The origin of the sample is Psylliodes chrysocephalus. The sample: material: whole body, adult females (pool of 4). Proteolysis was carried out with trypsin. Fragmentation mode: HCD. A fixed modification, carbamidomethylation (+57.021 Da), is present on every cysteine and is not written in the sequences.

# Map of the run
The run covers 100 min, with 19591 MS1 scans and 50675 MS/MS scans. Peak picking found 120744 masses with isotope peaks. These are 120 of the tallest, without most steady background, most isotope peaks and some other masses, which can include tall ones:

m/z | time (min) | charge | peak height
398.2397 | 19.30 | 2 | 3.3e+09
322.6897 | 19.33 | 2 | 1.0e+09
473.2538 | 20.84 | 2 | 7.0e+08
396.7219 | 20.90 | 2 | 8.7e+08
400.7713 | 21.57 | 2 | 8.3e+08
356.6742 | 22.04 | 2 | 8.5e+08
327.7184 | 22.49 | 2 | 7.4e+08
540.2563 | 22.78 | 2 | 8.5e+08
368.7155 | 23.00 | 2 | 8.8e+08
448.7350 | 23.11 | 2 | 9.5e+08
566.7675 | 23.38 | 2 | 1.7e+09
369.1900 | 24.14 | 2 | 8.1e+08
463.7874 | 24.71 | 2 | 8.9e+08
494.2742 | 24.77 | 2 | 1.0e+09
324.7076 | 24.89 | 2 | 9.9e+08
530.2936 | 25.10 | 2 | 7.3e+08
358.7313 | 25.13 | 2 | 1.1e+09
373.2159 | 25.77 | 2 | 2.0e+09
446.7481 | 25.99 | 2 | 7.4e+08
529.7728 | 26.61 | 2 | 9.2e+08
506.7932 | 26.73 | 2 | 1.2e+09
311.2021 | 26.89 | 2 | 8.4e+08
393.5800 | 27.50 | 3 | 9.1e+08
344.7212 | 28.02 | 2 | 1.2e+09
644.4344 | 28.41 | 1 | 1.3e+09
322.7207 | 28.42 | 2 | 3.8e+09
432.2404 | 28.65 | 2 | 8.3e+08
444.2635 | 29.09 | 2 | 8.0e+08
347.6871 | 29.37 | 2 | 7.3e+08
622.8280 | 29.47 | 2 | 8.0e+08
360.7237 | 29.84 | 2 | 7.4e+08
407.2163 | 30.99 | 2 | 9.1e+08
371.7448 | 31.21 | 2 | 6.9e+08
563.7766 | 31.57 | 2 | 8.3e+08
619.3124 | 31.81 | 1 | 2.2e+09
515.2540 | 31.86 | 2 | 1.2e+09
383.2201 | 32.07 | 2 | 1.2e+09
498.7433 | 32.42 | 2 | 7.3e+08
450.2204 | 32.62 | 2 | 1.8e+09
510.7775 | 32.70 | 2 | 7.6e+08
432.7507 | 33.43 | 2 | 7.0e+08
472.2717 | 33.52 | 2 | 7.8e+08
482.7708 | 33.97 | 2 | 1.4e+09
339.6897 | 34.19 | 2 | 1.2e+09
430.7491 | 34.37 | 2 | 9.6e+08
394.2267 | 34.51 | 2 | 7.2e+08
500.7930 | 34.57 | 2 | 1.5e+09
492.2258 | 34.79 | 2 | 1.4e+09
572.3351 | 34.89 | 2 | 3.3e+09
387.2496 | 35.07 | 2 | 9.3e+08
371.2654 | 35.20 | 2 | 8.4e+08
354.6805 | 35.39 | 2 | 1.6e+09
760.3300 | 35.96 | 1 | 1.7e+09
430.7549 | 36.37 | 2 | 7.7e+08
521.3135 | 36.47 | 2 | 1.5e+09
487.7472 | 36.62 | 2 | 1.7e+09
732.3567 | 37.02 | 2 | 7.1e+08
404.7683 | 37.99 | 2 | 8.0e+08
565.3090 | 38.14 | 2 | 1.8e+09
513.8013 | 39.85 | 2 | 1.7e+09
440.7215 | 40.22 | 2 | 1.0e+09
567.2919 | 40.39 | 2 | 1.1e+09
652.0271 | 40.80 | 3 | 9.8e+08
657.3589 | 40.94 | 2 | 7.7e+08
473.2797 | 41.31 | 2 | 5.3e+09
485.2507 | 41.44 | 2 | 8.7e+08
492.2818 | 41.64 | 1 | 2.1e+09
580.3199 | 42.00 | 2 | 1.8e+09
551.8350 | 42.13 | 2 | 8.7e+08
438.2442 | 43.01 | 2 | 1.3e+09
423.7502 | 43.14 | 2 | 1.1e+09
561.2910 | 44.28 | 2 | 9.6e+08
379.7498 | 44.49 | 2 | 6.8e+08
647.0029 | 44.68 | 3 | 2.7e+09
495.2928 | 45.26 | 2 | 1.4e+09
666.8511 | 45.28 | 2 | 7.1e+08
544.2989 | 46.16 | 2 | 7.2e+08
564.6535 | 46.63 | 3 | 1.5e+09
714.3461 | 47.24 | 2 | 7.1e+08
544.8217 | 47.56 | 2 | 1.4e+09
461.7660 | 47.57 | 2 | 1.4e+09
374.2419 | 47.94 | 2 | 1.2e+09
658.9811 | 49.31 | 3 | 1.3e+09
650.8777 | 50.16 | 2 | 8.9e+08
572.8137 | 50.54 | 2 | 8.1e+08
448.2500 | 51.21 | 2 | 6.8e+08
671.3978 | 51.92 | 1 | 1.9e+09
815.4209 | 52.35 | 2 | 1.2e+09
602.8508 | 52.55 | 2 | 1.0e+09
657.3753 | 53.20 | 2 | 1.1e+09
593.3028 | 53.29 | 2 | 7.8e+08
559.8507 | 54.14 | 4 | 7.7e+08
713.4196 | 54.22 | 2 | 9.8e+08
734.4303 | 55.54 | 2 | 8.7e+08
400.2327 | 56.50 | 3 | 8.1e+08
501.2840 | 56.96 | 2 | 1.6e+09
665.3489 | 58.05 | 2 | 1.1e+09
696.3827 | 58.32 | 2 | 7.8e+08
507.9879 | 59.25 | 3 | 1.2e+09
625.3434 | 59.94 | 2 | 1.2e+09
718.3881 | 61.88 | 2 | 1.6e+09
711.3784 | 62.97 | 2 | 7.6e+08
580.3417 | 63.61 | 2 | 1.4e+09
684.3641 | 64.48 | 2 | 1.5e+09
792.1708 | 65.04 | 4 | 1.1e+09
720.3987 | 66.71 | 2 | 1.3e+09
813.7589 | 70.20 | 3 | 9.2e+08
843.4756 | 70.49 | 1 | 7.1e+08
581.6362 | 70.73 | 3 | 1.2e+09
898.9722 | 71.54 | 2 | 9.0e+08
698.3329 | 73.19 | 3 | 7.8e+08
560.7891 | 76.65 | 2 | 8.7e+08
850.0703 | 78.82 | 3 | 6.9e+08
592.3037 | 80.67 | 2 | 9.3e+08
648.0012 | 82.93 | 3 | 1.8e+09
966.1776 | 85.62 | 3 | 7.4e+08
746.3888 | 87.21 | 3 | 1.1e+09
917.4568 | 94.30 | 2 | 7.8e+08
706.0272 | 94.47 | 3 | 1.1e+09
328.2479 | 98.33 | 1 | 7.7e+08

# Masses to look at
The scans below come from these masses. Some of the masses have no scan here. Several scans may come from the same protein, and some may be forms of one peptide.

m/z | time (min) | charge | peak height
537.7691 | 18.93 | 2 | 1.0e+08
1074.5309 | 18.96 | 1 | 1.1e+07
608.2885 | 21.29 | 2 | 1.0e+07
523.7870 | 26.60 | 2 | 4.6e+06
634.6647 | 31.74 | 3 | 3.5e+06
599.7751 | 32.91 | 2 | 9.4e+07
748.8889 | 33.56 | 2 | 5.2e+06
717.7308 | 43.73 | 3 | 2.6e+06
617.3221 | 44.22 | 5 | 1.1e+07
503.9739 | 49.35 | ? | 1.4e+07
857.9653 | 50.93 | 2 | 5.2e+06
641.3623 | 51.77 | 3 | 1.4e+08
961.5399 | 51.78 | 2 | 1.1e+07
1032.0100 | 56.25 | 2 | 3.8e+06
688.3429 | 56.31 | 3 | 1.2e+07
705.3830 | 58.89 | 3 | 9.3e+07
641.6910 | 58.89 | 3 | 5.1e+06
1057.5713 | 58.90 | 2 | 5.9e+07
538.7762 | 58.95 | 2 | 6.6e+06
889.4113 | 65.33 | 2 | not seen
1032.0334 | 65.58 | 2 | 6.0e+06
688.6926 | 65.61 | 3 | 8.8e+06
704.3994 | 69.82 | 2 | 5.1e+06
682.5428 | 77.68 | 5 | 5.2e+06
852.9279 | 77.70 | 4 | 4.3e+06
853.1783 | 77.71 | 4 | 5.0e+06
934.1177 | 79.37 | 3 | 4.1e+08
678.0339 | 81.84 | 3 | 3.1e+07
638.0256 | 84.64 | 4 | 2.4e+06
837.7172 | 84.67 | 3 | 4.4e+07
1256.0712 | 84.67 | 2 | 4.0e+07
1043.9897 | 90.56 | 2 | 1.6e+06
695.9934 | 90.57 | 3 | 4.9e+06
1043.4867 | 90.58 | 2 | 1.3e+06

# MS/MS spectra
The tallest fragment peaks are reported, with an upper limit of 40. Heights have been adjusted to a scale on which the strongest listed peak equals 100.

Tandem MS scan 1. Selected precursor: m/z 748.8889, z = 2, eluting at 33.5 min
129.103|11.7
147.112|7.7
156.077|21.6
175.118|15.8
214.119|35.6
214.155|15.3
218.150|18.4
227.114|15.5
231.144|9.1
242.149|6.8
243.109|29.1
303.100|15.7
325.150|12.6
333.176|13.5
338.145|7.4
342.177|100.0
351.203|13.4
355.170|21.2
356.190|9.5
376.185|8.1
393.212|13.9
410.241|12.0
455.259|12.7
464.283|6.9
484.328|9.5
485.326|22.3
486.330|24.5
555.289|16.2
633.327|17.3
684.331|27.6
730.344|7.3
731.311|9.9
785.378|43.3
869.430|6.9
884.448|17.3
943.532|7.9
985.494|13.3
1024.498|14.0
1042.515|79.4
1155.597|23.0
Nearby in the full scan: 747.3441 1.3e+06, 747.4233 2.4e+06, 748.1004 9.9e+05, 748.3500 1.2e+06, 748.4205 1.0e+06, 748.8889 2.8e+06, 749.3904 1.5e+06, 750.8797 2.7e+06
Call: VNQIGTVTESIQAH (0.99)
Source protein: Enolase (PSYICH_LOCUS12029, A0A9P0GK15)
Fragment assignments:
156.077  y1
214.119  b2
214.155  int. QI-CO
227.114  y2
242.149  int. QI
243.109  int. NQ
325.150  b3-NH3
338.145  y3-NH3
342.177  b3
355.170  y3
356.190  int. NQI
455.259  b4
555.289  y5
633.327  y12-H2O 2+
684.331  y6
785.378  y7
884.448  y8
985.494  y9
1024.498  y10-H2O
1042.515  y10
1155.597  y11

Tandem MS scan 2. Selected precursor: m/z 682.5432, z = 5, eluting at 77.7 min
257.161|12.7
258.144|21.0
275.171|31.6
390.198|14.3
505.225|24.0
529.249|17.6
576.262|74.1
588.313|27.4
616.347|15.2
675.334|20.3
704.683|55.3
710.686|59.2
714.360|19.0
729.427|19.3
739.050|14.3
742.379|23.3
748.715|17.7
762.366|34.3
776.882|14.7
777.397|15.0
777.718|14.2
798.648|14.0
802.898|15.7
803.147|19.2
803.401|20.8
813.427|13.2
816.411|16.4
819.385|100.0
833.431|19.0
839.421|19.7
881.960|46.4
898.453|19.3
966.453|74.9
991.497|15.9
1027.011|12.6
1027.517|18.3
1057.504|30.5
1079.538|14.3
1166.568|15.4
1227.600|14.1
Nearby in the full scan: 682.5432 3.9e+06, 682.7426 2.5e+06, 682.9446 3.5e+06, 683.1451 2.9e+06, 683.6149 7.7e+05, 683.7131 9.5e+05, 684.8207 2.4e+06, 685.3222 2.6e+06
Call: TVFTGHTAVVEDVAWHLLHESLFGSVADDQK (0.90)
Source protein: Histone-binding protein RBBP4-like N-terminal domain-containing protein (PSYICH_LOCUS13488, A0A9P0GHH0)
Fragment assignments:
257.161  y2-H2O
258.144  y2-NH3
275.171  y2
390.198  y3
505.225  y4
576.262  y5
675.334  y6
714.360  b14 2+
762.366  y7
777.397  b21 3+
819.385  y8
898.453  y16 2+
966.453  y9
991.497  y17 2+
1027.011  y18 2+
1027.517  y18 2+ 13C
1079.538  y10
1166.568  y11

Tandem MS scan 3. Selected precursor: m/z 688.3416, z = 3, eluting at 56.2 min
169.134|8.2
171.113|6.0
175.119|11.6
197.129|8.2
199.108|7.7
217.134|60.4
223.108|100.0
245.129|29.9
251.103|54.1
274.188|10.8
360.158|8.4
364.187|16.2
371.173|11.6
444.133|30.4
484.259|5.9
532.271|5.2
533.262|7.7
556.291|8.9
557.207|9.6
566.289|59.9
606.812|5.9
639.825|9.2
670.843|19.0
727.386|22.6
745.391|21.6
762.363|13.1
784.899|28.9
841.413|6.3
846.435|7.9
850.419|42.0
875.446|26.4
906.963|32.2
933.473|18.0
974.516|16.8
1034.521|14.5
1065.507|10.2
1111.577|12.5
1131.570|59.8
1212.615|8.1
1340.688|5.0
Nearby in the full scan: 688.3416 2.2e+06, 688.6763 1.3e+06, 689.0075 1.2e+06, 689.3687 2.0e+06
Call: SYLMDLGATHVLTEEEVR (0.99)
Source protein: Enoyl-[acyl-carrier-protein] reductase, mitochondrial (PSYICH_LOCUS9753, A0A9P0CZT5)
Fragment assignments:
171.113  int. LG
175.119  y1
223.108  a2
251.103  b2
274.188  y2
360.158  int. LMD
364.187  b3
532.271  y4
556.291  y9 2+
606.812  y10 2+
670.843  y12 2+
727.386  y13 2+
762.363  y6
784.899  y14 2+
841.413  y15-H2O 2+
850.419  y15 2+
875.446  y7
906.963  y16 2+
974.516  y8
1111.577  y9
1212.615  y10
1340.688  y12

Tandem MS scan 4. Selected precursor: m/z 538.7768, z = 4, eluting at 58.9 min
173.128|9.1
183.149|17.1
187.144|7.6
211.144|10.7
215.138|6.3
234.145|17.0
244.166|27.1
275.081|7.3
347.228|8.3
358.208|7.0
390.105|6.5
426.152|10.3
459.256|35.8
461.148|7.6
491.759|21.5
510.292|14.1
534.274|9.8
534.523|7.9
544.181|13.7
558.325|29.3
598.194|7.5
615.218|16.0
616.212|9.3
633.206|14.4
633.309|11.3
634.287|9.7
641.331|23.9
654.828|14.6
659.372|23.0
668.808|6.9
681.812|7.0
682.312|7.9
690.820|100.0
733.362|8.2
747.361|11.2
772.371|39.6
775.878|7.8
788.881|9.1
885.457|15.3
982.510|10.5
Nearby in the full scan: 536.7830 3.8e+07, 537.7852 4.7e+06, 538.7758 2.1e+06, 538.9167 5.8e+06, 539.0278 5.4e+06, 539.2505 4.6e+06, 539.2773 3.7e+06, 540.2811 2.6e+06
Call: ITANTTIQIVGDDLTVTNPK with a calcium ion in place of two protons (+37.947 Da) (unlocalised) (0.40); else something unlisted (0.60)
Source protein: Enolase (PSYICH_LOCUS12029, A0A9P0GK15), if the peptide is right
Fragment assignments:
187.144  a2
215.138  b2
244.166  y2
358.208  y3
459.256  y4
534.274  prec-H2O 4+
534.523  prec-NH3 4+
558.325  y5
659.372  y6

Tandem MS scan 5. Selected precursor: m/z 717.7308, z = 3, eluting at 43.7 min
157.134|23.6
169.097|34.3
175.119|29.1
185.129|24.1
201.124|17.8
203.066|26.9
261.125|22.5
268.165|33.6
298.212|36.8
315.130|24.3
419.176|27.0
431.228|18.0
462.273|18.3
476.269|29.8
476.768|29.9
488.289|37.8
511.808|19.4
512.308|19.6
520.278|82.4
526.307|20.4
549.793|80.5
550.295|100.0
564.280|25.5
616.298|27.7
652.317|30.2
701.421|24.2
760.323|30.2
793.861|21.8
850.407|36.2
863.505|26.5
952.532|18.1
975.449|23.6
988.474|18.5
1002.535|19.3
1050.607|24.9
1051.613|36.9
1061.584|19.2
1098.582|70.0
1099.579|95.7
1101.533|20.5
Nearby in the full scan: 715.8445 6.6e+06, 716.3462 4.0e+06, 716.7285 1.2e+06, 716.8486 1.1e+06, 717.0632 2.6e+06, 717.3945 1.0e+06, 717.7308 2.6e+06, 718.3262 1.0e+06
Call: YPSKPPLPAVPGNEGVGVIEK picked at isotope +3 (0.60); else something unlisted (0.40)
Source protein: Enoyl-[acyl-carrier-protein] reductase, mitochondrial (PSYICH_LOCUS9753, A0A9P0CZT5), if the peptide is right
Fragment assignments:
261.125  b2
476.269  b9 2+
476.768  b9 2+ 13C
549.793  y11 2+
550.295  y11 2+ 13C
701.421  y7
1050.607  b10
1051.613  b10 13C
1098.582  y11
1099.579  y11 13C

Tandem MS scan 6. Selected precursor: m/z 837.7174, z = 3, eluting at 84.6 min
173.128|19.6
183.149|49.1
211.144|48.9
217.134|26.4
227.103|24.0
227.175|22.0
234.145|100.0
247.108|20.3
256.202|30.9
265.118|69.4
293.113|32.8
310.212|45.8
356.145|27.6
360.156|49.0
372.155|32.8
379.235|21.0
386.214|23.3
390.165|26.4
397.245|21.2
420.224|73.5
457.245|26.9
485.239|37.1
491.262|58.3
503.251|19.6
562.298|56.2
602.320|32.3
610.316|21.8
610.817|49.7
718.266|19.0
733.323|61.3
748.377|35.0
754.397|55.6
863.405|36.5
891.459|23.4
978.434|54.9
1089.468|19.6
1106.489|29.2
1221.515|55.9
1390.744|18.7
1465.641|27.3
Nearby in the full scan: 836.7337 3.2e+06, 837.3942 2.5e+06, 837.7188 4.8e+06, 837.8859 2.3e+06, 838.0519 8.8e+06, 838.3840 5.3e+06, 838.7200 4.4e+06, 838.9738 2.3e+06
Call: EYPIVSIEDPFDQDDWAAWSK (0.99)
Source protein: Enolase (PSYICH_LOCUS12029, A0A9P0GK15)
Fragment assignments:
183.149  int. PI-CO
211.144  int. PI
234.145  y2
265.118  a2
293.113  b2
310.212  int. PIV
360.156  int. DPF
372.155  b3-H2O
390.165  b3
397.245  int. PIVS
420.224  y3
485.239  b4-H2O
491.262  y4
503.251  b4
562.298  y5
602.320  b5
718.266  int. PFDQDD
733.323  y12 2+
748.377  y6
863.405  y7
978.434  y8
1089.468  y9-NH3
1106.489  y9
1221.515  y10
1465.641  y12

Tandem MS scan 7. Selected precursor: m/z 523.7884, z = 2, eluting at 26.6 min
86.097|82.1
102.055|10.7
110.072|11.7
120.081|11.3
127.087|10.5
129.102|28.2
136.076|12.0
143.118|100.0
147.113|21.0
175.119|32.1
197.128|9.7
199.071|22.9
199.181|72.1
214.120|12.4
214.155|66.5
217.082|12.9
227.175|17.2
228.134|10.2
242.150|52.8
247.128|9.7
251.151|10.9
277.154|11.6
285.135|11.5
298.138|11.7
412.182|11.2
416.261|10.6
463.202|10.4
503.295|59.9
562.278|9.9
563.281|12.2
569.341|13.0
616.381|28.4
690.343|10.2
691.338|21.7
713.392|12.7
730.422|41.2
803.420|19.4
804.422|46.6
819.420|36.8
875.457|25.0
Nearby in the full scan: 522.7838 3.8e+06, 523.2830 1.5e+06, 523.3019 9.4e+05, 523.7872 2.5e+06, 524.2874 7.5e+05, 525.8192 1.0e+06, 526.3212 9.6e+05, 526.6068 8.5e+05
Call: ESVNLSQIR picked at isotope +1 (0.99)
Source protein: Coatomer subunit delta (PSYICH_LOCUS1077, A0A9P0CGY0)
Fragment assignments:
86.097  immonium L/I
102.055  a1
175.119  y1
199.071  b2-H2O
217.082  b2
298.138  b3-H2O
412.182  b4-H2O
416.261  y3
503.295  y4
616.381  y5
713.392  y6-NH3
730.422  y6

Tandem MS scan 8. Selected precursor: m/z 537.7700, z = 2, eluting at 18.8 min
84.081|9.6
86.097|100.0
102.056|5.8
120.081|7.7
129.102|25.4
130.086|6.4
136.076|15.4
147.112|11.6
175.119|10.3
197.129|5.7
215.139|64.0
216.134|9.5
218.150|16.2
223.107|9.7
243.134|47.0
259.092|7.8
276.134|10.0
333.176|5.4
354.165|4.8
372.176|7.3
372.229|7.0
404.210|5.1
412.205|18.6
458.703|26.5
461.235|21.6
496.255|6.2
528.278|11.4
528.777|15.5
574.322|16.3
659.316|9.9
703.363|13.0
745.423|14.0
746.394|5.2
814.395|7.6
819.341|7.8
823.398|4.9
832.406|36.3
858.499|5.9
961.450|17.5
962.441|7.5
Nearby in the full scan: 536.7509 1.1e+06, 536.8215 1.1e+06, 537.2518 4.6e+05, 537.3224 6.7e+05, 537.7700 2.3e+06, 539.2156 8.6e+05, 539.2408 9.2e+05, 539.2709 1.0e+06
Call: IEEELGADAK (0.99)
Source protein: Enolase (PSYICH_LOCUS12029, A0A9P0GK15)
Fragment assignments:
84.081  immonium K-NH3
86.097  immonium L/I
102.056  immonium E
129.102  y1-H2O
130.086  y1-NH3
147.112  y1
215.139  a2
218.150  y2
243.134  b2
259.092  int. EE
333.176  y3
354.165  b3-H2O
372.176  b3
404.210  y4
461.235  y5
574.322  y6
703.363  y7
814.395  y8-H2O
832.406  y8
961.450  y9

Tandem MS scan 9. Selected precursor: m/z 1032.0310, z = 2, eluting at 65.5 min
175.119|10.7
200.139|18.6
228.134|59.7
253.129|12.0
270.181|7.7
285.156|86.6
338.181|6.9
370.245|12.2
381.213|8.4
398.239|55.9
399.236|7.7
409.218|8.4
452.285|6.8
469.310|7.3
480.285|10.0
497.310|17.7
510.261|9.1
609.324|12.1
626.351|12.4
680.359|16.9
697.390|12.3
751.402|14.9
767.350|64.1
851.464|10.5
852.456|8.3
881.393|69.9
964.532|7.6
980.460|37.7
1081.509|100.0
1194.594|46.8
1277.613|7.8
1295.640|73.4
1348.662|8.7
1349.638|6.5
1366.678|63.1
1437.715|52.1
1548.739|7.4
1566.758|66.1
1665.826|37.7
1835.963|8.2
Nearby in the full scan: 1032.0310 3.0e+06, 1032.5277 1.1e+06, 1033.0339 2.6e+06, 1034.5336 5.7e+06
Call: NLGLVEAATLTVNPCTAYR (0.99)
Source protein: Enoyl-[acyl-carrier-protein] reductase, mitochondrial (PSYICH_LOCUS9753, A0A9P0CZT5)
Fragment assignments:
175.119  y1
200.139  a2
228.134  b2
270.181  int. GLV
285.156  b3
338.181  y2
370.245  a4
381.213  b4-NH3
398.239  b4
409.218  y3
469.310  a5
480.285  b5-NH3
497.310  b5
609.324  b6-NH3
626.351  b6
680.359  b7-NH3
697.390  b7
751.402  b8-NH3
767.350  y6
851.464  b9-H2O
881.393  y7
980.460  y8
1081.509  y9
1194.594  y10
1295.640  y11
1348.662  y12-H2O
1366.678  y12
1437.715  y13
1548.739  y14-H2O
1566.758  y14
1665.826  y15

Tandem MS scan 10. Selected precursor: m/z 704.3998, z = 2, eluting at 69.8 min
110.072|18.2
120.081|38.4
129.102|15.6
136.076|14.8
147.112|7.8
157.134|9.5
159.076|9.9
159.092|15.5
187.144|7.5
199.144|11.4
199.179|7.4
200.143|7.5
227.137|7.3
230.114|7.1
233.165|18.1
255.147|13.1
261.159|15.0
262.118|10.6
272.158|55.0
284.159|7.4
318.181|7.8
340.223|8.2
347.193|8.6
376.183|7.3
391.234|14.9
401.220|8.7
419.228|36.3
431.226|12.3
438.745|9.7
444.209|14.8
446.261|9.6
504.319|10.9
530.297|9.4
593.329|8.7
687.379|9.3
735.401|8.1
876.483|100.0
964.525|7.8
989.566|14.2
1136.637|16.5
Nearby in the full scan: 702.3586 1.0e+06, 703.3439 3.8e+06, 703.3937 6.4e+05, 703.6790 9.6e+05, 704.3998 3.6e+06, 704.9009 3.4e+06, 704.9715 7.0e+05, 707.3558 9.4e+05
Call: TGIFIPSVFVAEK (0.99)
Source protein: RING-type E3 ubiquitin transferase (PSYICH_LOCUS9366, A0A9P0D1G3)
Fragment assignments:
120.081  immonium F
129.102  y1-H2O
147.112  y1
159.076  b2
233.165  int. IF-CO
261.159  int. IF
272.158  b3
284.159  int. PSV
318.181  int. GIF
347.193  y3
391.234  a4
401.220  b4-H2O
419.228  b4
431.226  int. PSVF
438.745  y8 2+
446.261  y4
530.297  int. PSVFV
593.329  y5
876.483  y8
989.566  y9
1136.637  y10

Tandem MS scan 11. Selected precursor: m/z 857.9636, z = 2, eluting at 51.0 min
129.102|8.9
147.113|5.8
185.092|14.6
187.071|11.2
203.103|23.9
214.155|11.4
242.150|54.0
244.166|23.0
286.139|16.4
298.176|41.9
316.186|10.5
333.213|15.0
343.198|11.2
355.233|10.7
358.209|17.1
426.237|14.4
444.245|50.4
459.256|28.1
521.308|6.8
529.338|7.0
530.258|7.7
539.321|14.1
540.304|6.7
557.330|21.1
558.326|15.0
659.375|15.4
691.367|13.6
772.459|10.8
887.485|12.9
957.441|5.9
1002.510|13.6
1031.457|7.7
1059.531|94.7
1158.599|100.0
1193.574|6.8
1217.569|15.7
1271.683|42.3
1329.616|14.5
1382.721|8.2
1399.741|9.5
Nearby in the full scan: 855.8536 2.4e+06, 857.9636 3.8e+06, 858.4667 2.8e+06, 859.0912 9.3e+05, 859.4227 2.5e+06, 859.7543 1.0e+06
Call: TTIQIVGDDLTVTNPK (0.99)
Source protein: Enolase (PSYICH_LOCUS12029, A0A9P0GK15)
Fragment assignments:
129.102  y1-H2O
147.113  y1
185.092  b2-H2O
203.103  b2
214.155  int. IQ-CO
242.150  int. IQ
244.166  y2
298.176  b3-H2O
316.186  b3
343.198  int. TIQ
355.233  int. IQI
358.209  y3
426.237  b4-H2O
444.245  b4
459.256  y4
529.338  a5
539.321  b5-H2O
540.304  b5-NH3
557.330  b5
558.326  y5
659.375  y6
691.367  y13-H2O 2+
772.459  y7
887.485  y8
1002.510  y9
1059.531  y10
1158.599  y11
1271.683  y12
1382.721  y13-NH3
1399.741  y13

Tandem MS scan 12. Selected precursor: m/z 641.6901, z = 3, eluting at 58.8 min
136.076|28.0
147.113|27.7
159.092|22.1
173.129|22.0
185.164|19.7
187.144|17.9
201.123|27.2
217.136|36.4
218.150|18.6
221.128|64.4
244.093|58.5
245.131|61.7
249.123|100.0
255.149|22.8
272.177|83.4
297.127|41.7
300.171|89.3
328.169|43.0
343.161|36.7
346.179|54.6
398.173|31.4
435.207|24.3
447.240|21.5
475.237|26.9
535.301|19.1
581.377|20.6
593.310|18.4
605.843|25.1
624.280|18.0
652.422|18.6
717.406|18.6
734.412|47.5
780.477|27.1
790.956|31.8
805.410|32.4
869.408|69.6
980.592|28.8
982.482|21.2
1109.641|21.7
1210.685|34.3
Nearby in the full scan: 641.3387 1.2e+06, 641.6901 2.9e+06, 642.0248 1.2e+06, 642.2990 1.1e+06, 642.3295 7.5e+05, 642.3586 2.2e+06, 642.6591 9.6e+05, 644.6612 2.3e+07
Call: VN[Deamidated]QIGTVTESIQAHLLAK (0.90); else VNQ[Deamidated]IGTVTESIQAHLLAK (0.10)
The site of the modification is ambiguous.
Source protein: Enolase (PSYICH_LOCUS12029, A0A9P0GK15)
Fragment assignments (top candidate):
147.113  y1
201.123  y2-NH3
218.150  y2
343.161  b3
581.377  y5
605.843  y11 2+
652.422  y6
734.412  y14 2+
780.477  y7
790.956  y15 2+
980.592  y9
1109.641  y10
1210.685  y11

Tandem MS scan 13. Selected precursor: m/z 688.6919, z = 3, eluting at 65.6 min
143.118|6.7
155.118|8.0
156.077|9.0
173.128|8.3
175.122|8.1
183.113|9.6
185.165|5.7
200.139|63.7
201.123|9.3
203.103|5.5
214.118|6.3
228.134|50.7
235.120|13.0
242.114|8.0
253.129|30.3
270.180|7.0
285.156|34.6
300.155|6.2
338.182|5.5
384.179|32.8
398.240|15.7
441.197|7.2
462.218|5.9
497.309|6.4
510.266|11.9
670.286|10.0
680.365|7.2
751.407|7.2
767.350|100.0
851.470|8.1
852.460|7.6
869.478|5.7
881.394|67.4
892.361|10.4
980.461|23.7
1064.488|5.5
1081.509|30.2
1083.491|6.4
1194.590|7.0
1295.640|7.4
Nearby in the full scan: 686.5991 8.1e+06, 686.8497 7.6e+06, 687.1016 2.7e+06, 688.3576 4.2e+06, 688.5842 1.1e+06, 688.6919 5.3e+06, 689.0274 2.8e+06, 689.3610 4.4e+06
Call: NLGLVEAATLTVNPCTAYR picked at isotope +1 (0.99)
Source protein: Enoyl-[acyl-carrier-protein] reductase, mitochondrial (PSYICH_LOCUS9753, A0A9P0CZT5)
Fragment assignments:
173.128  int. TV-CO
183.113  int. TV-H2O
200.139  a2
201.123  int. TV
214.118  int. VN
228.134  b2
270.180  int. GLV
285.156  b3
300.155  int. VEA
338.182  y2
384.179  y6 2+
398.240  b4
441.197  y7 2+
497.309  b5
510.266  y4
680.365  b7-NH3
767.350  y6
851.470  b9-H2O
869.478  b9
881.394  y7
980.461  y8
1064.488  y9-NH3
1081.509  y9
1194.590  y10
1295.640  y11

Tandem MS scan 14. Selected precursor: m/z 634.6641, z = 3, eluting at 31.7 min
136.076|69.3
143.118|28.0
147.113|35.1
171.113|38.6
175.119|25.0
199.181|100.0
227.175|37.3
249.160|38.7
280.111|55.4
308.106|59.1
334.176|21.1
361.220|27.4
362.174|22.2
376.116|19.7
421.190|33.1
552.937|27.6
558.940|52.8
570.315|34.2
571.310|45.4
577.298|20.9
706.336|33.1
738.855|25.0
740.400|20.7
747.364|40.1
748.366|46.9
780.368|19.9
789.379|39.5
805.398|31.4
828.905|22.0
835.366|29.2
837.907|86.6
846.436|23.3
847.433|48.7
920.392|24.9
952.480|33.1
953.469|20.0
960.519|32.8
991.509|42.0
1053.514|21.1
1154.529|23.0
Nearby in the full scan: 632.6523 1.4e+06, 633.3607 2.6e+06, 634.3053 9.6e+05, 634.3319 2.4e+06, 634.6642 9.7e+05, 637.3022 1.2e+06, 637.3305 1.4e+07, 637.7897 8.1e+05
Call: LIPTGTQHTFVETDSVR picked at isotope +1 (0.99)
Source protein: Coatomer subunit delta (PSYICH_LOCUS1077, A0A9P0CGY0)
Fragment assignments:
175.119  y1
199.181  a2
227.175  b2
361.220  y3
558.940  y15 3+
577.298  y5
706.336  y6
738.855  y13 2+
780.368  y14-H2O 2+
789.379  y14 2+
805.398  y7
828.905  y15-H2O 2+
837.907  y15 2+
952.480  y8
1053.514  y9

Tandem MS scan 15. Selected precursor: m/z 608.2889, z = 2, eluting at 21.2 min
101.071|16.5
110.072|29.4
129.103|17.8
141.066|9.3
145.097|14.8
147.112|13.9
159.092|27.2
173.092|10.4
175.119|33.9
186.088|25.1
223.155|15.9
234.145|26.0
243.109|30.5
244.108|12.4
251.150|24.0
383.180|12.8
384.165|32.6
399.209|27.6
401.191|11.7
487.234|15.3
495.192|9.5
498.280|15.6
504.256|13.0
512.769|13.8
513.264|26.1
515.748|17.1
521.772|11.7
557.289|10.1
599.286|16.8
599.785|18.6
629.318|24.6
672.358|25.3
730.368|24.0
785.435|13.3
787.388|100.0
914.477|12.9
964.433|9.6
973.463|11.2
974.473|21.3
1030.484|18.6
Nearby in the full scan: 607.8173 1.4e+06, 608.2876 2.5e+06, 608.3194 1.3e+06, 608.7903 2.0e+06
Call: ANGWGTMVSHR (0.99)
Source protein: Enolase (PSYICH_LOCUS12029, A0A9P0GK15)
Fragment assignments:
110.072  immonium H
159.092  immonium W
175.119  y1
186.088  b2
243.109  b3
244.108  int. GW
399.209  y3
487.234  y8 2+
498.280  y4
515.748  y9 2+
599.286  prec-H2O 2+
599.785  prec-H2O 2+ 13C
629.318  y5
730.368  y6
787.388  y7
973.463  y8
1030.484  y9

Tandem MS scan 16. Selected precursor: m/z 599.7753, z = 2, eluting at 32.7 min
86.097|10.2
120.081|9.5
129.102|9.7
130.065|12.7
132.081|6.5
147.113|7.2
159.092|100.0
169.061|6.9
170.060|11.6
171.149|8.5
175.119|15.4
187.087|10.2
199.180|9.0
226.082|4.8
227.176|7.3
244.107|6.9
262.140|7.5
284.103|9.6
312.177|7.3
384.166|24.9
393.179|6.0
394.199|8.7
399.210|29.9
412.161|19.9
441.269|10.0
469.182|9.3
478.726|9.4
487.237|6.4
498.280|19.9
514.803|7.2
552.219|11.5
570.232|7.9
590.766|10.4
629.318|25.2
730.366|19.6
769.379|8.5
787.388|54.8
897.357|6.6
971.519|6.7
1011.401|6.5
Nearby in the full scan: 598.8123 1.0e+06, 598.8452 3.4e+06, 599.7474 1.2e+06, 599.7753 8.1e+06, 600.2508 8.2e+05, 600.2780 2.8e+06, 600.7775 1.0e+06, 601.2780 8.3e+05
Against scan 15, the neutral mass is about 17.03 Da lighter. Recurring here: that scan's y1, y3, y4, y5, y6, y7 and y8 2+. Shifted by that mass: scan 15's b2 to 169.061, b3 to 226.082.
Call: AN[Ammonia-loss]GWGTMVSHR (0.75); else something unlisted (0.25)
Source protein: Enolase (PSYICH_LOCUS12029, A0A9P0GK15), if the peptide is right
Fragment assignments:
159.092  immonium W
169.061  b2
175.119  y1
226.082  b3
244.107  int. GW
312.177  y2
384.166  a4
394.199  y7 2+
399.210  y3
412.161  b4
469.182  b5
478.726  y8-NH3 2+
487.237  y8 2+
498.280  y4
552.219  b6-H2O
570.232  b6
590.766  prec-H2O 2+
629.318  y5
730.366  y6
769.379  y7-H2O
787.388  y7

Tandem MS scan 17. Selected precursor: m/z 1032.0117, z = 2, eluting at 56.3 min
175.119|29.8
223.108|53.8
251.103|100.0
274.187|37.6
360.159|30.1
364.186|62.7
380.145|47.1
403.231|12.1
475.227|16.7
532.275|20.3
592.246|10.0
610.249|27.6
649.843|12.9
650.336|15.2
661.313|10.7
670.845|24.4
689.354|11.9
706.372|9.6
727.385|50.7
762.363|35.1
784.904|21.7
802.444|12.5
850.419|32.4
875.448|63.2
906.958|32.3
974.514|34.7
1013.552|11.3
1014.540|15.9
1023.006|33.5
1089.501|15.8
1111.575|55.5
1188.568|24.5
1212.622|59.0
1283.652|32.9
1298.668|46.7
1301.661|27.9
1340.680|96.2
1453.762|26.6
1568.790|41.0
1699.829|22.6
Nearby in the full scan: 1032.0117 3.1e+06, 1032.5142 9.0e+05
The same neutral mass as scan 3, in a different charge state and at about the same time. Shared peaks include that scan's y9, y10, y12, y12 2+, y13 2+, y14 2+, y15 2+ and y16 2+.
Call: SYLMDLGATHVLTEEEVR (0.99)
Source protein: Enoyl-[acyl-carrier-protein] reductase, mitochondrial (PSYICH_LOCUS9753, A0A9P0CZT5)
Fragment assignments:
175.119  y1
223.108  a2
251.103  b2
274.187  y2
360.159  int. LMD
364.186  b3
403.231  y3
532.275  y4
592.246  b5-H2O
610.249  b5
661.313  y5
670.845  y12 2+
727.385  y13 2+
762.363  y6
784.904  y14 2+
850.419  y15 2+
875.448  y7
906.958  y16 2+
974.514  y8
1023.006  prec-H2O 2+
1089.501  b10
1111.575  y9
1188.568  b11
1212.622  y10
1283.652  y11
1301.661  b12
1340.680  y12
1453.762  y13
1568.790  y14
1699.829  y15

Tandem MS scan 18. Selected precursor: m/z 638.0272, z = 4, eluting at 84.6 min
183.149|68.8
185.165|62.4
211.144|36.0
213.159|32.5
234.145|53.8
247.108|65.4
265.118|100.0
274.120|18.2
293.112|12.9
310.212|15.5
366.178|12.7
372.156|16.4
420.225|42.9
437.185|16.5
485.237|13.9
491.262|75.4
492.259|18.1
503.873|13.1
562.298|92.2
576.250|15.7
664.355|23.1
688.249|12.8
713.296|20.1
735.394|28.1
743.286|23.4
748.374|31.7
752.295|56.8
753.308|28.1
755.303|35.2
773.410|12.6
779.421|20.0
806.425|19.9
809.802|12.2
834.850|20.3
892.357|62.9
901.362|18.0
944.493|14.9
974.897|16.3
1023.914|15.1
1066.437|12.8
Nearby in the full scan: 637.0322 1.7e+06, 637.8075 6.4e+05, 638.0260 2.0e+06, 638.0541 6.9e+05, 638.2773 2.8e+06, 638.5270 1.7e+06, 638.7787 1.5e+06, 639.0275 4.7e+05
Call: EYPIVSIEDPFDQDDWAAWSK plus a calcium ion in place of two protons (+37.947 Da), site not determined (0.40); else something unlisted (0.60)
Source protein: Enolase (PSYICH_LOCUS12029, A0A9P0GK15), if the peptide is right
Fragment assignments:
183.149  int. PI-CO
185.165  int. IV-CO
211.144  int. PI
213.159  int. IV
234.145  y2
265.118  a2
274.120  int. WS
293.112  b2
310.212  int. PIV
366.178  y6-NH3 2+
372.156  b3-H2O
420.225  y3
485.237  b4-H2O
491.262  y4
562.298  y5
743.286  y12-H2O 2+
748.374  y6
752.295  y12 2+
809.802  y13 2+
1023.914  y17 2+

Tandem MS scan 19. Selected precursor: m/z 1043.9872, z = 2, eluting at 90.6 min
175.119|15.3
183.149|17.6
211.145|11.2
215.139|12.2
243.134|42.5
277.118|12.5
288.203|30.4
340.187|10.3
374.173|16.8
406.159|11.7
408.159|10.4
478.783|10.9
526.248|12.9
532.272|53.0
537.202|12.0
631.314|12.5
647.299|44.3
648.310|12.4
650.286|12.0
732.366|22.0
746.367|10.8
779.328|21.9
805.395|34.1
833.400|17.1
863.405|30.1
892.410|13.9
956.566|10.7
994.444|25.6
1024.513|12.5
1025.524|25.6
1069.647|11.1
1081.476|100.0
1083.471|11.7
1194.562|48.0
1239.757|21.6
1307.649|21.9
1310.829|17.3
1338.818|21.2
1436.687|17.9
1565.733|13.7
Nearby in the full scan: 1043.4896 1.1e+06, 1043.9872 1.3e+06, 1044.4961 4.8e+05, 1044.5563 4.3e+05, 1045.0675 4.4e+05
Call: IEMFEELISMMTNNDLR picked at isotope +1 (0.99)
Source protein: Enoyl-[acyl-carrier-protein] reductase, mitochondrial (PSYICH_LOCUS9753, A0A9P0CZT5)
Fragment assignments:
175.119  y1
215.139  a2
243.134  b2
277.118  int. FE
288.203  y2
374.173  b3
406.159  int. FEE
408.159  int. EMF
537.202  int. EMFE
631.314  y5
650.286  b5
732.366  y6
779.328  b6
863.405  y7
892.410  b7
994.444  y8
1081.476  y9
1194.562  y10
1307.649  y11
1436.687  y12
1565.733  y13

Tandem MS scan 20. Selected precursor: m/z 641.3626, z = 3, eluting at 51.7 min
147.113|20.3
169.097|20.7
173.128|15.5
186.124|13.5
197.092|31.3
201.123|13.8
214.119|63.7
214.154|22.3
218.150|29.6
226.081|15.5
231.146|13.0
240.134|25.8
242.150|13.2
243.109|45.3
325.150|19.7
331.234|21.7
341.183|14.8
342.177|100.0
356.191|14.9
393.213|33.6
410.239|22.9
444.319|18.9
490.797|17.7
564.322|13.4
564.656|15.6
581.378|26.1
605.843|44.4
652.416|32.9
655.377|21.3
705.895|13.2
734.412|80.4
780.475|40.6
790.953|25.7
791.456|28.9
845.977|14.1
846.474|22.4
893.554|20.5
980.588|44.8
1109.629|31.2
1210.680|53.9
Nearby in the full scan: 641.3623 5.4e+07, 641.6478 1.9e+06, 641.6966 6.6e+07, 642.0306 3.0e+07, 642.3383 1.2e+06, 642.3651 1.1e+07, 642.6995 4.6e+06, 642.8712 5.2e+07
Compared with scan 12, this peptide measures about 0.98 Da lighter. Recurring here: scan 12's y6, y7, y9, y10, y11, y11 2+, y14 2+ and y15 2+. Shifted by that mass: scan 12's b3 to 342.177.
Call: VNQIGTVTESIQAHLLAK (0.99)
Source protein: Enolase (PSYICH_LOCUS12029, A0A9P0GK15)
Fragment assignments:
147.113  y1
186.124  a2
197.092  b2-NH3
201.123  y2-NH3
214.119  b2
214.154  int. QI-CO
218.150  y2
242.150  int. QI
243.109  int. NQ
325.150  b3-NH3
331.234  y3
342.177  b3
356.191  int. NQI
444.319  y4
490.797  y9 2+
581.378  y5
605.843  y11 2+
652.416  y6
655.377  y12 2+
705.895  y13 2+
734.412  y14 2+
780.475  y7
790.953  y15 2+
791.456  y15 2+ 13C
845.977  y16-H2O 2+
846.474  y16-NH3 2+
893.554  y8
980.588  y9
1109.629  y10
1210.680  y11

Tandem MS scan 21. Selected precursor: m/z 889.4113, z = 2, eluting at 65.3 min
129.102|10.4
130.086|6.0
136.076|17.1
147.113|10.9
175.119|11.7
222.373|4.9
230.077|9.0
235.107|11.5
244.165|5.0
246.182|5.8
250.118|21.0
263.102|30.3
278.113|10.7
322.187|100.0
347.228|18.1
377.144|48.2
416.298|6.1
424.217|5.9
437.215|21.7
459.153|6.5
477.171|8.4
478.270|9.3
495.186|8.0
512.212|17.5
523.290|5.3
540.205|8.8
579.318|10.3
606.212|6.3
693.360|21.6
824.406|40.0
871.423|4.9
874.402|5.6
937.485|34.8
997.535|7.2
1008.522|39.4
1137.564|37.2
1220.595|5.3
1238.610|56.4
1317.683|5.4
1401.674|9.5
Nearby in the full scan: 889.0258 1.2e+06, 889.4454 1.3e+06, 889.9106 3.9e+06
Call: FDNYTEALMNTMTVK (0.99)
Source protein: Enoyl-[acyl-carrier-protein] reductase, mitochondrial (PSYICH_LOCUS9753, A0A9P0CZT5)
Fragment assignments:
129.102  y1-H2O
130.086  y1-NH3
136.076  immonium Y
147.113  y1
230.077  int. DN
235.107  a2
246.182  y2
250.118  int. NY-CO
263.102  b2
278.113  int. NY
347.228  y3
377.144  b3
478.270  y4
512.212  a4
540.205  b4
579.318  y5
693.360  y6
824.406  y7
937.485  y8
1008.522  y9
1137.564  y10
1220.595  y11-H2O
1238.610  y11
1401.674  y12

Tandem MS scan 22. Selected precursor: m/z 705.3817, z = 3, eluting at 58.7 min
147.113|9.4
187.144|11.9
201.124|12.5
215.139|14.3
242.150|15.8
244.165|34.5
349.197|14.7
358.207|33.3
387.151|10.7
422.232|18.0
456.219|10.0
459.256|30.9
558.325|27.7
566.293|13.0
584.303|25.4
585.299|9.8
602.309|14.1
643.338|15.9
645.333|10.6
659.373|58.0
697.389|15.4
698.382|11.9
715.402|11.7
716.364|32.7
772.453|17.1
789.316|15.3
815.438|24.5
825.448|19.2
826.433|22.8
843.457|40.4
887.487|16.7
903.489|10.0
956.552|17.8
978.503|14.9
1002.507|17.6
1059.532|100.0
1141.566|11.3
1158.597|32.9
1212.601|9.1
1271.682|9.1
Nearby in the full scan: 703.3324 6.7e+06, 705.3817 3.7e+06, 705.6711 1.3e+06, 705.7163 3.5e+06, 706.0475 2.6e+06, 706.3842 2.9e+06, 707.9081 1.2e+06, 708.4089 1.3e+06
Compared with scan 11, this peptide measures about 399.21 Da heavier. The peaks in common include scan 11's y5, y6, y7, y8, y9, y10, y11 and y12. Moved by the same mass: scan 11's b2 to 602.309 (b6 here), b3 to 715.402 (b7 here), b4 to 843.457 (b8 here), b5 to 956.552 (b9 here).
Call: ITANTTIQIVGDDLTVTNPK (0.99)
Source protein: Enolase (PSYICH_LOCUS12029, A0A9P0GK15)
Fragment assignments:
147.113  y1
187.144  a2
201.124  int. TV
215.139  b2
242.150  int. IQ
244.165  y2
358.207  y3
387.151  int. VGDD
459.256  y4
558.325  y5
584.303  b6-H2O
602.309  b6
659.373  y6
697.389  b7-H2O
698.382  b7-NH3
715.402  b7
772.453  y7
825.448  b8-H2O
826.433  b8-NH3
843.457  b8
887.487  y8
956.552  b9
1002.507  y9
1059.532  y10
1141.566  y11-NH3
1158.597  y11
1271.682  y12

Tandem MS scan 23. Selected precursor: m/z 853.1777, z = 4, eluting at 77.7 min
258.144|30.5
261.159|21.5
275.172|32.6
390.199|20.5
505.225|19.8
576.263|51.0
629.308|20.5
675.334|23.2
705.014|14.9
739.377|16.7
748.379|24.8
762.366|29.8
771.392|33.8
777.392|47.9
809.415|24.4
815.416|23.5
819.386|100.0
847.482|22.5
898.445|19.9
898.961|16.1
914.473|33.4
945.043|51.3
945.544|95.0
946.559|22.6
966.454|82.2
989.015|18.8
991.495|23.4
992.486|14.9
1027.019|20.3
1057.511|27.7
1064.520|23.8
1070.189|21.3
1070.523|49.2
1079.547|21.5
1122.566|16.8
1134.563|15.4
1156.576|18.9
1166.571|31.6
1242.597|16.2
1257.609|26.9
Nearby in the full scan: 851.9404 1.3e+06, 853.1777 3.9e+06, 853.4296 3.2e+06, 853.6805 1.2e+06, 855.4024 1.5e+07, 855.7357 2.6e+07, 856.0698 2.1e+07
Call: TVFTGHTAVVEDVAWHLLHESLFGSVADDQK picked at isotope +1 (0.99)
Source protein: Histone-binding protein RBBP4-like N-terminal domain-containing protein (PSYICH_LOCUS13488, A0A9P0GHH0)
Fragment assignments:
258.144  y2-NH3
261.159  int. LF
275.172  y2
390.199  y3
505.225  y4
576.263  y5
629.308  b12 2+
675.334  y6
748.379  b20 3+
762.366  y7
777.392  b21 3+
815.416  b8
819.386  y8
898.445  y16 2+
914.473  b9
966.454  y9
989.015  b18 2+
991.495  y17 2+
1027.019  y18 2+
1070.189  y29 3+
1070.523  y29 3+ 13C
1079.547  y10
1156.576  b21-H2O 2+
1166.571  y11
1257.609  b12

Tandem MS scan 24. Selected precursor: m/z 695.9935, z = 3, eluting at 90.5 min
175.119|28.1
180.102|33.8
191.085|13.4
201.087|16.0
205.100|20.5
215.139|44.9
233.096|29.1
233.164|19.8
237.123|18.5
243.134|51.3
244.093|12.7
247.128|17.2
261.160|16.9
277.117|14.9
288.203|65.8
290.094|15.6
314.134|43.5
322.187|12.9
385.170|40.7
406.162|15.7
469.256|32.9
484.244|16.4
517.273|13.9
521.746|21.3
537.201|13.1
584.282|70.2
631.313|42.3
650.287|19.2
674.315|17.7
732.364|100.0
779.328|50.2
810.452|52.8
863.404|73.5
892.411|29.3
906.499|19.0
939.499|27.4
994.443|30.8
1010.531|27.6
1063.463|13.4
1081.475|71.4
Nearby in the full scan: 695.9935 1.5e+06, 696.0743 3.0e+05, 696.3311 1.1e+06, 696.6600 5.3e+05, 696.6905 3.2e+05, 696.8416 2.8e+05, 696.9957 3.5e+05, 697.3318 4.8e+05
Call: IEMFEELISMMTNNDLR (0.99)
Source protein: Enoyl-[acyl-carrier-protein] reductase, mitochondrial (PSYICH_LOCUS9753, A0A9P0CZT5)
Fragment assignments:
175.119  y1
205.100  int. MT-CO
215.139  a2
233.096  int. MT
243.134  b2
277.117  int. FE
288.203  y2
406.162  int. FEE
517.273  y4
537.201  int. EMFE
631.313  y5
650.287  b5
732.364  y6
779.328  b6
863.404  y7
892.411  b7
994.443  y8
1063.463  y9-H2O
1081.475  y9

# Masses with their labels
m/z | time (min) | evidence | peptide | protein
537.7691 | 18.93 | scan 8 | IEEELGADAK | Enolase (A0A9P0GK15)
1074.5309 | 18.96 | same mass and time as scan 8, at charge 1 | IEEELGADAK | Enolase (A0A9P0GK15)
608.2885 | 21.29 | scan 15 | ANGWGTMVSHR | Enolase (A0A9P0GK15)
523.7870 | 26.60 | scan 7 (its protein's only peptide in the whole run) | ESVNLSQIR picked at isotope +1 | Coatomer subunit delta (A0A9P0CGY0) (rests on one peptide)
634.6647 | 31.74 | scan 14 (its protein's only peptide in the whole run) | LIPTGTQHTFVETDSVR picked at isotope +1 | Coatomer subunit delta (A0A9P0CGY0) (rests on one peptide)
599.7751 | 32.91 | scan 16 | AN[Ammonia-loss]GWGTMVSHR (uncertain) | Enolase (A0A9P0GK15), if the peptide is right
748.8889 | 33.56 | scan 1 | VNQIGTVTESIQAH | Enolase (A0A9P0GK15)
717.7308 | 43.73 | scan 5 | YPSKPPLPAVPGNEGVGVIEK picked at isotope +3 (uncertain) | Enoyl-[acyl-carrier-protein] reductase, mitochondrial (A0A9P0CZT5), if the peptide is right
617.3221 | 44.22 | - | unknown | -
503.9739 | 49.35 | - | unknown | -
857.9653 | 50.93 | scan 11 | TTIQIVGDDLTVTNPK | Enolase (A0A9P0GK15)
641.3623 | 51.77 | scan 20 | VNQIGTVTESIQAHLLAK | Enolase (A0A9P0GK15)
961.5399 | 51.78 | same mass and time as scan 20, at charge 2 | VNQIGTVTESIQAHLLAK | Enolase (A0A9P0GK15)
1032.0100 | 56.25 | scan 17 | SYLMDLGATHVLTEEEVR | Enoyl-[acyl-carrier-protein] reductase, mitochondrial (A0A9P0CZT5)
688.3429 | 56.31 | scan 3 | SYLMDLGATHVLTEEEVR | Enoyl-[acyl-carrier-protein] reductase, mitochondrial (A0A9P0CZT5)
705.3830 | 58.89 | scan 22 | ITANTTIQIVGDDLTVTNPK | Enolase (A0A9P0GK15)
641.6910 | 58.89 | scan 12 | VN[Deamidated]QIGTVTESIQAHLLAK (site uncertain) | Enolase (A0A9P0GK15)
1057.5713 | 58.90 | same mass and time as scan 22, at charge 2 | ITANTTIQIVGDDLTVTNPK | Enolase (A0A9P0GK15)
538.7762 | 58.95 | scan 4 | ITANTTIQIVGDDLTVTNPK with a calcium ion in place of two protons (+37.947 Da); the site is not settled (only a guess) | Enolase (A0A9P0GK15), if the peptide is right
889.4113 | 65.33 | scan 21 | FDNYTEALMNTMTVK | Enoyl-[acyl-carrier-protein] reductase, mitochondrial (A0A9P0CZT5)
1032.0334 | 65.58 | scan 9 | NLGLVEAATLTVNPCTAYR | Enoyl-[acyl-carrier-protein] reductase, mitochondrial (A0A9P0CZT5)
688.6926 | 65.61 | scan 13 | NLGLVEAATLTVNPCTAYR picked at isotope +1 | Enoyl-[acyl-carrier-protein] reductase, mitochondrial (A0A9P0CZT5)
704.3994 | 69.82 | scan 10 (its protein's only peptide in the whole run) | TGIFIPSVFVAEK | RING-type E3 ubiquitin transferase (A0A9P0D1G3) (rests on one peptide)
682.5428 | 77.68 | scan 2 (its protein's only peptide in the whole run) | TVFTGHTAVVEDVAWHLLHESLFGSVADDQK | Histone-binding protein RBBP4-like N-terminal domain-containing protein (A0A9P0GHH0) (rests on one peptide)
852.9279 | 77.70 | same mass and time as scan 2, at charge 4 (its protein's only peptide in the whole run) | TVFTGHTAVVEDVAWHLLHESLFGSVADDQK | Histone-binding protein RBBP4-like N-terminal domain-containing protein (A0A9P0GHH0) (rests on one peptide)
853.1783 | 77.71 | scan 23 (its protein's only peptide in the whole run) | TVFTGHTAVVEDVAWHLLHESLFGSVADDQK picked at isotope +1 | Histone-binding protein RBBP4-like N-terminal domain-containing protein (A0A9P0GHH0) (rests on one peptide)
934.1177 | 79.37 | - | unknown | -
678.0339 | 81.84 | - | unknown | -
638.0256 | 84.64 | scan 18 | EYPIVSIEDPFDQDDWAAWSK, carrying a calcium ion in place of two protons (+37.947 Da) at an undetermined site (only a guess) | Enolase (A0A9P0GK15), if the peptide is right
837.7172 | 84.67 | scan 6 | EYPIVSIEDPFDQDDWAAWSK | Enolase (A0A9P0GK15)
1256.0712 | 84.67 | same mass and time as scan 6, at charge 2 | EYPIVSIEDPFDQDDWAAWSK | Enolase (A0A9P0GK15)
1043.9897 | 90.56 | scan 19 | IEMFEELISMMTNNDLR picked at isotope +1 | Enoyl-[acyl-carrier-protein] reductase, mitochondrial (A0A9P0CZT5)
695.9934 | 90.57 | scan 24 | IEMFEELISMMTNNDLR | Enoyl-[acyl-carrier-protein] reductase, mitochondrial (A0A9P0CZT5)
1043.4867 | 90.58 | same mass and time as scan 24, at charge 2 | IEMFEELISMMTNNDLR | Enoyl-[acyl-carrier-protein] reductase, mitochondrial (A0A9P0CZT5)

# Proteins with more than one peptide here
- Scans 1, 6, 8, 11, 12, 15, 20 and 22: 7 peptides of Enolase (PSYICH_LOCUS12029, A0A9P0GK15). These scans cover residues 353-393, 411-439 and 480-489 of its 499 residues. Scans 4, 16 and 18 may belong here too.
- Scans 3, 9, 13, 17, 19, 21 and 24: 4 peptides of Enoyl-[acyl-carrier-protein] reductase, mitochondrial (PSYICH_LOCUS9753, A0A9P0CZT5). These scans cover residues 141-159, 212-229, 311-327 and 336-350 of its 362 residues. Scan 5 may belong here too.
- Scans 7 and 14: 2 peptides of Coatomer subunit delta (PSYICH_LOCUS1077, A0A9P0CGY0). These scans cover residues 39-55 and 123-131 of its 249 residues.